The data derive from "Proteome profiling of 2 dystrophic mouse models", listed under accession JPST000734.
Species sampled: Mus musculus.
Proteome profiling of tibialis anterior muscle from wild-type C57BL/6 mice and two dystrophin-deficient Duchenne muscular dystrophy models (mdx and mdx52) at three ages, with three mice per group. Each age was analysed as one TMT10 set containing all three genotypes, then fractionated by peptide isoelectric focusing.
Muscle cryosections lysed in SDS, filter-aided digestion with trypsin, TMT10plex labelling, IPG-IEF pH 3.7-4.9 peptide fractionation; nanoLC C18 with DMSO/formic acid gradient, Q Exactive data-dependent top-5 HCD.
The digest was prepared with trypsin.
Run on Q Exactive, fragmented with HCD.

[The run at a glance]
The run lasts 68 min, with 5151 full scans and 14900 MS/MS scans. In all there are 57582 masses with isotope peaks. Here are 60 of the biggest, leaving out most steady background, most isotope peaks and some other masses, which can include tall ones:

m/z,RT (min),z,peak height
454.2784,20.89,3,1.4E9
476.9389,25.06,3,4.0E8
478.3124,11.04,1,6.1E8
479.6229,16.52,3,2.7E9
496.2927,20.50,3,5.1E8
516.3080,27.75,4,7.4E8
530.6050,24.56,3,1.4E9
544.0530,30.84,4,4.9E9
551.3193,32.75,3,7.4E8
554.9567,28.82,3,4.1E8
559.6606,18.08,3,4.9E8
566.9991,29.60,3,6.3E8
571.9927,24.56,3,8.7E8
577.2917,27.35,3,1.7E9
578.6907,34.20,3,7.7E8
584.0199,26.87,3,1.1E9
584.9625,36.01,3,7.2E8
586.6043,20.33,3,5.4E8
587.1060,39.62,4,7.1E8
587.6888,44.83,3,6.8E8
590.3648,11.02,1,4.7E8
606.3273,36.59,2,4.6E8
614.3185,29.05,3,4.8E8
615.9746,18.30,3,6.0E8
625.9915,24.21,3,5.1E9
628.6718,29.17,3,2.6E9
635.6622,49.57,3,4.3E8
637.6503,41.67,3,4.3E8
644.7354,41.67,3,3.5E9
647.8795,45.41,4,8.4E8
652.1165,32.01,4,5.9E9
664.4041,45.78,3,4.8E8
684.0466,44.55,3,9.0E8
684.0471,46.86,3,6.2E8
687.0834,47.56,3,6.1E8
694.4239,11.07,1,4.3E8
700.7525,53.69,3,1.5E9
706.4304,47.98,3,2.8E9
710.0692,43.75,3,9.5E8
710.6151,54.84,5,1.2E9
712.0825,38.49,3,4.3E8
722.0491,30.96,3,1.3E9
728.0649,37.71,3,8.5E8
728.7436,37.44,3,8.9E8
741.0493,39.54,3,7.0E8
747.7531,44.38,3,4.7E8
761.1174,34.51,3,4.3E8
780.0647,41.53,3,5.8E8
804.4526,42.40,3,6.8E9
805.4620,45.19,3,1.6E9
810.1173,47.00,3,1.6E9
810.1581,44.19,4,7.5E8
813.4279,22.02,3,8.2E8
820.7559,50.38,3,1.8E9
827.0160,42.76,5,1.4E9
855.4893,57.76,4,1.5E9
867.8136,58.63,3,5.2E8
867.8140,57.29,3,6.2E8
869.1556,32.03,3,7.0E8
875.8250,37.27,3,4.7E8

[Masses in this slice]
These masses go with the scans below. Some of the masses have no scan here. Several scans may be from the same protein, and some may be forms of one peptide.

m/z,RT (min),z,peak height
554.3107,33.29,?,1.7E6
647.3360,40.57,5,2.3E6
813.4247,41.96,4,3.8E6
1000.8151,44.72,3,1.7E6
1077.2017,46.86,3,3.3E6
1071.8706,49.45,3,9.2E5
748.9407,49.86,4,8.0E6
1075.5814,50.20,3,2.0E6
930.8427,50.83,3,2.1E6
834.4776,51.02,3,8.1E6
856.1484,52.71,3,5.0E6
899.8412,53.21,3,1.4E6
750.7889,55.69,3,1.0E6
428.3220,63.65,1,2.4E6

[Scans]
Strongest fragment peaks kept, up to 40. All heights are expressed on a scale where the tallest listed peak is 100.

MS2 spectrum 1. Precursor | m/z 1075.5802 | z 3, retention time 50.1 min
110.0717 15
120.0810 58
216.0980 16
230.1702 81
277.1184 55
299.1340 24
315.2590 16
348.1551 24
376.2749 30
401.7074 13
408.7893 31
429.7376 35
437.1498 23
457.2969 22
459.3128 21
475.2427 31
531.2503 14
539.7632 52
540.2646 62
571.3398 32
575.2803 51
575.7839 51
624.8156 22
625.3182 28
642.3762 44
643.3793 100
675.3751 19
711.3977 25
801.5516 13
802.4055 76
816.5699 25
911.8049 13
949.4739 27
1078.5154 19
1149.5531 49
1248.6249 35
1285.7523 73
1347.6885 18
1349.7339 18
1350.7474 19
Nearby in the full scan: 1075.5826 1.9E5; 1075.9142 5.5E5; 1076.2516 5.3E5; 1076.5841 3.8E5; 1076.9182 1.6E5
Peak annotations:
y1 376.2749
y7++ 675.3751
b2 457.2969
b3 571.3398
b4 642.3762
b5 802.4055
b6 949.4739
b7 1078.5154
b8 1149.5531
b9 1248.6249
b10 1347.6885
y2-CH4SO 459.3128
y3-CH4SO 816.5699
y7-CH4SO 1285.7523
y7-CH4SO++ 643.3793
a1 315.2590
int(FEA) 348.1551
int(C(cam)FE) 437.1498
imm. F 120.0810
tag ion 230.1702
Best candidate: (tmt)-INNAC(cam)FEAVVVTNTIPQEDK(tmt)M(ox)K(tmt)
Confidence: 0.99
Other possibilities: -

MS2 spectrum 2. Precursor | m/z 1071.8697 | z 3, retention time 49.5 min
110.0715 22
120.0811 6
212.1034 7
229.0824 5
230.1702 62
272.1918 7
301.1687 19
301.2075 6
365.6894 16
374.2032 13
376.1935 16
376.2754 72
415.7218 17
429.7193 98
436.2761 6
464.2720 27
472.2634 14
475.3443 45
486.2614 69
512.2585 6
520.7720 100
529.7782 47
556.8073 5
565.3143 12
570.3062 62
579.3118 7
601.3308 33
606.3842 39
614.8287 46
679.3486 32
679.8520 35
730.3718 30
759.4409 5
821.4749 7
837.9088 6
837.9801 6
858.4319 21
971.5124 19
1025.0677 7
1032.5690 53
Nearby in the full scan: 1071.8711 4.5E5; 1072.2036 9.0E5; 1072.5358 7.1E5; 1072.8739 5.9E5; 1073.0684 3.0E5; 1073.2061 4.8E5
Peak annotations:
y1 376.2754
y2 475.3443
y3 606.3842
y5 821.4749
y7 1032.5690
b1 301.2075
b2 464.2720
b3 601.3308
b3++ 301.1687
b4 730.3718
b4++ 365.6894
b5 858.4319
b5++ 429.7193
b6 971.5124
b6++ 486.2614
b7++ 529.7782
b8++ 579.3118
b9++ 614.8287
b10++ 679.3486
b7-H2O++ 520.7720
b8-H2O++ 570.3062
a2 436.2761
int(PN) 212.1034
imm. H 110.0715
imm. F 120.0811
tag ion 230.1702
b10++ isotope 679.8520
Best candidate: (tmt)-AYHEQLSVAEITSSC(cam)FEPNSQMVK(tmt)
Confidence: 0.99
Other possibilities: -

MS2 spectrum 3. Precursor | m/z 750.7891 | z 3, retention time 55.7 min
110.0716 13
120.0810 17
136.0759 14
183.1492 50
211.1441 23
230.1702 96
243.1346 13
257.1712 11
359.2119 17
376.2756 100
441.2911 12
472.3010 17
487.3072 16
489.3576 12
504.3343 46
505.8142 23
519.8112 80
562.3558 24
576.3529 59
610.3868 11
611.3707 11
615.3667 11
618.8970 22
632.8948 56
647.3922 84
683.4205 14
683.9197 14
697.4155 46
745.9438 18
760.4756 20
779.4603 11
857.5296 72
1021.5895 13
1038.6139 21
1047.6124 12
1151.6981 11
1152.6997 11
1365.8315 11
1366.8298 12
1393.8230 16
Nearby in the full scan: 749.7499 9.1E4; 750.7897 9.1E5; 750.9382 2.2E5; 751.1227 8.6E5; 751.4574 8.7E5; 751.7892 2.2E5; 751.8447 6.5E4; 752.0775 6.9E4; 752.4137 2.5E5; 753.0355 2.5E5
Peak annotations:
y1 376.2756
y2 504.3343
y3 647.3922
y4 760.4756
y5 857.5296
b1 359.2119
b2 472.3010
b7 1038.6139
b7++ 519.8112
b8 1151.6981
b8++ 576.3529
b9++ 632.8948
b10 1393.8230
b10++ 697.4155
b11++ 745.9438
y2-NH3 487.3072
b3-H2O 610.3868
b3-NH3 611.3707
b5-NH3 779.4603
b7-NH3 1021.5895
a10 1365.8315
int(PI-CO) 183.1492
int(PI) 211.1441
int(LE) 243.1346
tag ion 230.1702
b8 isotope 1152.6997
a10 isotope 1366.8298
Best candidate: (tmt)-EIRPALELLEPIE(me)QK(tmt)
Confidence: 0.90
Other possibilities: -

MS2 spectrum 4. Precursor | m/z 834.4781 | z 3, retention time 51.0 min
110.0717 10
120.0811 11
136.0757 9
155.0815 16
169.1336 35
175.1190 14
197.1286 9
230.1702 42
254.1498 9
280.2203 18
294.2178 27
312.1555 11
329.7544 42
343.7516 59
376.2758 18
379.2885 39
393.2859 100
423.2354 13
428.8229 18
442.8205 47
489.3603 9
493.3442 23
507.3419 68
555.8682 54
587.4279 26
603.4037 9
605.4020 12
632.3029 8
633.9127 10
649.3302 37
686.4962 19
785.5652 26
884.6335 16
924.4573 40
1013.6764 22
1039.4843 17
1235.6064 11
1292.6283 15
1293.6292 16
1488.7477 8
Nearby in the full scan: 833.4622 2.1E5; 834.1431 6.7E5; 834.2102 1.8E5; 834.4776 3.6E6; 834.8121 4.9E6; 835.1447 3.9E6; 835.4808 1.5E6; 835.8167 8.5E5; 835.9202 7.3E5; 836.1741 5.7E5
Peak annotations:
y1 175.1190
y3 423.2354
y5 649.3302
y7 924.4573
y8 1039.4843
y10 1235.6064
y11 1292.6283
y13 1488.7477
b1 587.4279
b1++ 294.2178
b2 686.4962
b2++ 343.7516
b3 785.5652
b3++ 393.2859
b4 884.6335
b4++ 442.8205
b5 1013.6764
b5++ 507.3419
b6++ 555.8682
b7++ 605.4020
b8++ 633.9127
y5-NH3 632.3029
int(GP) 155.0815
int(PV-CO) 169.1336
int(PV) 197.1286
int(PVG) 254.1498
int(PVD) 312.1555
imm. F 120.0811
tag ion 230.1702
y11 isotope 1293.6292
Best candidate: (tmt)-K(tmt)VVVEPVGPVDFQPETFR
Confidence: 0.99
Other possibilities: -

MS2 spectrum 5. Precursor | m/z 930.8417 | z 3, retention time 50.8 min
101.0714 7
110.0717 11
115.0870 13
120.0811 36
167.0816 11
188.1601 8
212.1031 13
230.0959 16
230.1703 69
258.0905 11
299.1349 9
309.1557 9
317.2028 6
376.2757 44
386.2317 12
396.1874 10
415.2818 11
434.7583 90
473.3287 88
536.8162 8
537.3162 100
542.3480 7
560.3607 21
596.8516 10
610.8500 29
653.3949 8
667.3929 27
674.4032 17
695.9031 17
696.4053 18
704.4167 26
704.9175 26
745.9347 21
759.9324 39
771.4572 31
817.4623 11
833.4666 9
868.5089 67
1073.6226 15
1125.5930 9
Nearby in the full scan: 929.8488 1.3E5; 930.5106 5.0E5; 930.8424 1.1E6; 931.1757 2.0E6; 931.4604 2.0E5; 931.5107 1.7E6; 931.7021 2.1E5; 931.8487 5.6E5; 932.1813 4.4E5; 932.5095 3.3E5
Peak annotations:
y1 376.2757
y2 473.3287
y3 560.3607
y4 674.4032
y5 771.4572
y5++ 386.2317
y6 868.5089
y6++ 434.7583
y8 1125.5930
b3++ 415.2818
b5 1073.6226
b5++ 537.3162
b6++ 610.8500
b7++ 667.3929
b8++ 695.9031
b9++ 759.9324
b10++ 833.4666
y3-H2O 542.3480
int(PN) 212.1031
int(PC(cam)-CO) 230.0959
int(PC(cam)) 258.0905
int(PNS) 299.1349
int(PPN) 309.1557
int(PPNS) 396.1874
imm. Q 101.0714
imm. F 120.0811
tag ion 230.1703
b8++ isotope 696.4053
Best candidate: (tmt)-IK(tmt)EEDFLGQFPC(cam)PPNSPK(tmt)
Confidence: 0.99
Other possibilities: -

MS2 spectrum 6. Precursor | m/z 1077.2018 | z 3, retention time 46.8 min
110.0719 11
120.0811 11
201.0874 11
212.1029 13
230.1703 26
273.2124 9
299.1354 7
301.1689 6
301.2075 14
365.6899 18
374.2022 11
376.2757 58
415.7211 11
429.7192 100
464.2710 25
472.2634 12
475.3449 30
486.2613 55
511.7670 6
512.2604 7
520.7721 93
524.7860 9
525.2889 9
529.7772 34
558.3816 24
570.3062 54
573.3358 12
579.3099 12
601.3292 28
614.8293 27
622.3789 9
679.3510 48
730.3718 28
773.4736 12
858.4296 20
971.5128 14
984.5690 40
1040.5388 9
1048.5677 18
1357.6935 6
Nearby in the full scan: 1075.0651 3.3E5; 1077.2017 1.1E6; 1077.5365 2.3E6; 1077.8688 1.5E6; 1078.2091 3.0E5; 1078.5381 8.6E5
Against scan 2, the neutral mass is about 16.00 Da heavier. Recurring here: that scan's b6, b6++, b7++, b8++, b9++, b10++, y1 and y2. Moved by the same mass: that scan's y3 to 622.3789, y7 to 1048.5677.
Peak annotations:
y1 376.2757
y2 475.3449
y3 622.3789
y7 1048.5677
y7++ 524.7860
b1 301.2075
b2 464.2710
b3 601.3292
b3++ 301.1689
b4 730.3718
b4++ 365.6899
b5 858.4296
b5++ 429.7192
b6 971.5128
b6++ 486.2613
b7++ 529.7772
b8++ 579.3099
b9++ 614.8293
b10 1357.6935
b10++ 679.3510
y3-CH4SO 558.3816
y5-CH4SO 773.4736
y7-CH4SO 984.5690
b7-H2O 1040.5388
b7-H2O++ 520.7721
b8-H2O++ 570.3062
a1 273.2124
a3 573.3358
int(AE) 201.0874
int(PN) 212.1029
int(PNS) 299.1354
imm. H 110.0719
imm. F 120.0811
tag ion 230.1703
y7++ isotope 525.2889
Best candidate: (tmt)-AYHEQLSVAEITSSC(cam)FEPNSQM(ox)VK(tmt)
Confidence: 0.99
Other possibilities: -

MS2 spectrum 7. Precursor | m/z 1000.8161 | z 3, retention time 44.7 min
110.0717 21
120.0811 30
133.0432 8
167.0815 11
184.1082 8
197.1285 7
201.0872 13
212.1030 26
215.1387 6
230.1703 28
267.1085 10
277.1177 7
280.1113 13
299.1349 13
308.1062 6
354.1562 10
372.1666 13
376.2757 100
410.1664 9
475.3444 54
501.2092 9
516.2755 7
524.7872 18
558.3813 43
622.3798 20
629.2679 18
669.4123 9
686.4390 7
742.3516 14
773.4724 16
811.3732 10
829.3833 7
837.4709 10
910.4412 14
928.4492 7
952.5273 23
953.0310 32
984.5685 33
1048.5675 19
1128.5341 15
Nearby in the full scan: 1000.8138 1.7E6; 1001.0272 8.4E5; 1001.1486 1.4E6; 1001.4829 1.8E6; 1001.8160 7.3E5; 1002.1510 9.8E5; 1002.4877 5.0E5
Relative to scan 6, the neutral mass is about 229.16 Da lighter. The peaks in common include scan 6's y1, y2, y3, y7 and y7++. Moved by the same mass: scan 6's b3 to 372.1666, b4 to 501.2092, b5 to 629.2679, b6 to 742.3516, b10 to 1128.5341.
Peak annotations:
y1 376.2757
y2 475.3444
y3 622.3798
y5 837.4709
y7 1048.5675
y7++ 524.7872
b3 372.1666
b4 501.2092
b5 629.2679
b6 742.3516
b7 829.3833
b8 928.4492
b10 1128.5341
y3-CH4SO 558.3813
y4-CH4SO 686.4390
y5-CH4SO 773.4724
y7-CH4SO 984.5685
y7-NH3++ 516.2755
b3-H2O 354.1562
b7-H2O 811.3732
b8-H2O 910.4412
int(PN-CO) 184.1082
int(IT-H2O) 197.1285
int(AE) 201.0872
int(PN) 212.1030
int(IT) 215.1387
int(HE) 267.1085
int(FE) 277.1177
int(C(cam)F-CO) 280.1113
int(PNS) 299.1349
int(C(cam)F) 308.1062
imm. H 110.0717
imm. F 120.0811
imm. C(cam) 133.0432
tag ion 230.1703
Best candidate: AYHEQLSVAEITSSC(cam)FEPNSQM(ox)VK(tmt)
Confidence: 0.99
Other possibilities: -

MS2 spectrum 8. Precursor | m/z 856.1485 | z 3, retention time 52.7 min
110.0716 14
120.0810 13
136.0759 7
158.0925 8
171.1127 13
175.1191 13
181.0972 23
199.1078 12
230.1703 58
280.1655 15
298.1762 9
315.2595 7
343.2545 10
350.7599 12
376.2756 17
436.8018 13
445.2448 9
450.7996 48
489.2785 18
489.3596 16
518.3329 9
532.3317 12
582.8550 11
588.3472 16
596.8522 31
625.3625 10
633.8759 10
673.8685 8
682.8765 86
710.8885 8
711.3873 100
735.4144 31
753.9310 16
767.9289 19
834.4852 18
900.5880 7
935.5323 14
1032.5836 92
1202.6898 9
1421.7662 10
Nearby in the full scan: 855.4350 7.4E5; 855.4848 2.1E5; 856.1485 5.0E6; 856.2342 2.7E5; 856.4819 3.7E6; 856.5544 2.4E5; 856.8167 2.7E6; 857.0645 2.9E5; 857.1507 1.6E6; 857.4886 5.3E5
Peak annotations:
y1 175.1191
y5 489.2785
y6 588.3472
y7 735.4144
y8 834.4852
y9 935.5323
y10 1032.5836
y12 1202.6898
b1 343.2545
b2++ 350.7599
b4 900.5880
b4++ 450.7996
b5++ 532.3317
b6++ 596.8522
b7++ 625.3625
b8++ 682.8765
b9 1421.7662
b9++ 711.3873
b10++ 767.9289
y1-NH3 158.0925
b8-H2O++ 673.8685
a1 315.2595
int(GI) 171.1127
int(PT-H2O) 181.0972
int(PT) 199.1078
int(PTV-H2O) 280.1655
int(PTV) 298.1762
int(PTVF) 445.2448
imm. F 120.0810
imm. Y 136.0759
tag ion 230.1703
Best candidate: (tmt)-IK(tmt)AEYEGDGIPTVFVSVAGR
Confidence: 0.99
Other possibilities: -

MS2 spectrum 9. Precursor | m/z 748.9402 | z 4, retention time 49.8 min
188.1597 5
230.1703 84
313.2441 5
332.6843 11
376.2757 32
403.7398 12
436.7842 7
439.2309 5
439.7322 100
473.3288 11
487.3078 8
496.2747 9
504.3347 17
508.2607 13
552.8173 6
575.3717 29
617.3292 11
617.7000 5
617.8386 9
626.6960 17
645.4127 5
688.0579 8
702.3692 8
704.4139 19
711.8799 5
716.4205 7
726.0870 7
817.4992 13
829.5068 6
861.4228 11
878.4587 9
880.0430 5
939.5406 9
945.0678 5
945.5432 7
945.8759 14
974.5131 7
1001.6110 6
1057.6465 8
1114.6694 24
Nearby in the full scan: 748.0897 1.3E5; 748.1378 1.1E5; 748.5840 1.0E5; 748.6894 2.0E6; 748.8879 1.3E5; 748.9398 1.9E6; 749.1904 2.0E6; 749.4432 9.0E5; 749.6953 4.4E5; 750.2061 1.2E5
Peak annotations:
y1 376.2757
y2 504.3347
y3 575.3717
y4 704.4139
y5 817.4992
y8 1114.6694
y12++ 880.0430
y15++ 1057.6465
b2 508.2607
b3++ 332.6843
b5 878.4587
b5++ 439.7322
b6++ 496.2747
b7++ 552.8173
b12++ 939.5406
b12+++ 626.6960
b14+++ 688.0579
y2-NH3 487.3078
b5-NH3 861.4228
b6-NH3 974.5131
b10-H2O++ 702.3692
int(TSVK(tmt)) 645.4127
tag ion 230.1703
Best candidate: (tmt)-YDRVDIIETSVK(tmt)PSILEAQK(tmt) with an M+1 precursor
Confidence: 0.99
Other possibilities: -

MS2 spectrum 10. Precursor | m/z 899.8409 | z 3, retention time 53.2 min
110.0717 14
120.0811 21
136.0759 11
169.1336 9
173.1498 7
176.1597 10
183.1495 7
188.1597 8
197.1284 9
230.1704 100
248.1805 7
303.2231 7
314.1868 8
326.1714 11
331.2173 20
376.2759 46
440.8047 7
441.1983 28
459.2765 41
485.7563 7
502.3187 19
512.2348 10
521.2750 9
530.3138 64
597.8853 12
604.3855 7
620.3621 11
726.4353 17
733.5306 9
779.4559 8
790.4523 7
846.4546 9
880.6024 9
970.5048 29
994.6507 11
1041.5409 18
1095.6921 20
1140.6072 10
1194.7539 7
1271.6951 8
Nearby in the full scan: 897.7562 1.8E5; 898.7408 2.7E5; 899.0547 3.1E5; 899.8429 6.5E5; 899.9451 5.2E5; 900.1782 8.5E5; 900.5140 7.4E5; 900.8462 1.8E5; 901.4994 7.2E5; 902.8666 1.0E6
Peak annotations:
y1 376.2759
y2 733.5306
y3 880.6024
y3++ 440.8047
y4 994.6507
y5 1095.6921
y6 1194.7539
y6++ 597.8853
y9++ 779.4559
b1 331.2173
b2 459.2765
b3 530.3138
b5 726.4353
b7 970.5048
b8 1041.5409
b9 1140.6072
a1 303.2231
a3 502.3187
int(PV-CO) 169.1336
int(PV) 197.1284
int(PVE) 326.1714
int(PVED) 441.1983
int(PVEDA) 512.2348
imm. F 120.0811
tag ion 230.1704
Best candidate: (tmt)-TQAPVEDAVFSEVTNFK(tmt)K(tmt)
Confidence: 0.99
Other possibilities: -

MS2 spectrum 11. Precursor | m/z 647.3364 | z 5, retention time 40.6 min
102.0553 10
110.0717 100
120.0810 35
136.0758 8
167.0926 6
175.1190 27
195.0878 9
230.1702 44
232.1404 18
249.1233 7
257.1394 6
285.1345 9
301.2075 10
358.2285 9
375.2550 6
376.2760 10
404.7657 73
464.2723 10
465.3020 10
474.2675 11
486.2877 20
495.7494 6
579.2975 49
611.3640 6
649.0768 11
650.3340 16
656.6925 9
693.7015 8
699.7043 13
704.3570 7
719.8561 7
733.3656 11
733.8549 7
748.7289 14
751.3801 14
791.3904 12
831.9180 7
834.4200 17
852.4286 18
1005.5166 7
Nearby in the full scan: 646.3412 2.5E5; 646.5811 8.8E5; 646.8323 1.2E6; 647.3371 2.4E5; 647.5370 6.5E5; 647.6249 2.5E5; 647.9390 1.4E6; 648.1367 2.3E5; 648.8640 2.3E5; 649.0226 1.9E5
Peak annotations:
y1 175.1190
y4++ 404.7657
y7+++ 465.3020
y12+++ 656.6925
y13+++ 699.7043
y14+++ 748.7289
b1 301.2075
b2 464.2723
b3 579.2975
b4 650.3340
b5 751.3801
b6 852.4286
b5-H2O 733.3656
b6-H2O 834.4200
int(HF-CO) 257.1394
int(HF) 285.1345
imm. E 102.0553
imm. H 110.0717
imm. F 120.0810
imm. Y 136.0758
tag ion 230.1702
Best candidate: (tmt)-AYDATTHFETTC(cam)D(-h2o)DIK(tmt)DIYK(tmt)R
Confidence: 0.25
Other possibilities: (tmt)-AYDATTHFETTC(cam)DD(-h2o)IK(tmt)DIYK(tmt)R (0.25); (tmt)-AYDATTHFETTC(cam)DDIK(tmt)D(-h2o)IYK(tmt)R (0.25)
The peaks do not settle the modification site.

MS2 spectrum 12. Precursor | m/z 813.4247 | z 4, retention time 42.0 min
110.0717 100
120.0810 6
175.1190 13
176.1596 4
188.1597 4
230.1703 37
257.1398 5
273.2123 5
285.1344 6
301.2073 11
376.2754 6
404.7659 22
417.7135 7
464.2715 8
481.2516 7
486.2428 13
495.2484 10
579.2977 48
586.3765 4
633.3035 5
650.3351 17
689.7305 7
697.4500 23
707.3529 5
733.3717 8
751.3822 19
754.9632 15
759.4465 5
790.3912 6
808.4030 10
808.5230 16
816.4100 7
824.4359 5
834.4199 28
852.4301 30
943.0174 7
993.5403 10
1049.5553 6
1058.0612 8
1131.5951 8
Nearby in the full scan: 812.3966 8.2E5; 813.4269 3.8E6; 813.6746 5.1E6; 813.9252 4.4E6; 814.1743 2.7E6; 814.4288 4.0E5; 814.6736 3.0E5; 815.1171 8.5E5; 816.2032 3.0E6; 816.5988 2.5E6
Peak annotations:
y1 175.1190
y4 808.5230
y4++ 404.7659
y7++ 697.4500
y8++ 754.9632
y11++ 943.0174
y12++ 993.5403
y13++ 1058.0612
y14++ 1131.5951
b1 301.2073
b2 464.2715
b3 579.2977
b4 650.3351
b5 751.3822
b6 852.4301
b7++ 495.2484
b9++ 633.3035
y13-NH3++ 1049.5553
b5-H2O 733.3717
b6-H2O 834.4199
b7-H2O++ 486.2428
a1 273.2123
a6 824.4359
int(HF-CO) 257.1398
int(HF) 285.1344
int(DIK(tmt)) 586.3765
imm. H 110.0717
imm. F 120.0810
tag ion 230.1703
Best candidate: (tmt)-AYDATTHFETTC(cam)DDIK(tmt)DIYK(tmt)R
Confidence: 0.99
Other possibilities: -

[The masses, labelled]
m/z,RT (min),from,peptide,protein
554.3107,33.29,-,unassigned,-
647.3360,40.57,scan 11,(tmt)-AYDATTHFETTC(cam)D(-h2o)DIK(tmt)DIYK(tmt)R (only a guess),"Gdi2, if the peptide is right"
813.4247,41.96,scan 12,(tmt)-AYDATTHFETTC(cam)DDIK(tmt)DIYK(tmt)R,Gdi2
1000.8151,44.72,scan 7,AYHEQLSVAEITSSC(cam)FEPNSQM(ox)VK(tmt),Tuba8
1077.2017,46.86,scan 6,(tmt)-AYHEQLSVAEITSSC(cam)FEPNSQM(ox)VK(tmt),Tuba8
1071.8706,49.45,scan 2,(tmt)-AYHEQLSVAEITSSC(cam)FEPNSQMVK(tmt),Tuba8
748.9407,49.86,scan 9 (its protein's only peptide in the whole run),(tmt)-YDRVDIIETSVK(tmt)PSILEAQK(tmt) with an M+1 precursor,Elp1 (rests on one peptide)
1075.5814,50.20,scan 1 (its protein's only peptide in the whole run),(tmt)-INNAC(cam)FEAVVVTNTIPQEDK(tmt)M(ox)K(tmt),Prps1 (rests on one peptide)
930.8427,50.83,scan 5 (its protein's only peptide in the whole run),(tmt)-IK(tmt)EEDFLGQFPC(cam)PPNSPK(tmt),Pus10 (rests on one peptide)
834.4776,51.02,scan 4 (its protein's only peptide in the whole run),(tmt)-K(tmt)VVVEPVGPVDFQPETFR,Mrpl37 (rests on one peptide)
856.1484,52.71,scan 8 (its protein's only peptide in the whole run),(tmt)-IK(tmt)AEYEGDGIPTVFVSVAGR,Paics (rests on one peptide)
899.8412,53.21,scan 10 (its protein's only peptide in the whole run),(tmt)-TQAPVEDAVFSEVTNFK(tmt)K(tmt),Dennd4c (rests on one peptide)
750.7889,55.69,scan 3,(tmt)-EIRPALELLEPIE(me)QK(tmt),Gdi2
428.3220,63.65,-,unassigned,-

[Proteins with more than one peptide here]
- Scans 3 and 12: 2 peptides of Rab GDP dissociation inhibitor beta (Gdi2, Q61598). These scans cover residues 365-379 and 403-423 of its 445 residues. Scan 11 may belong here too.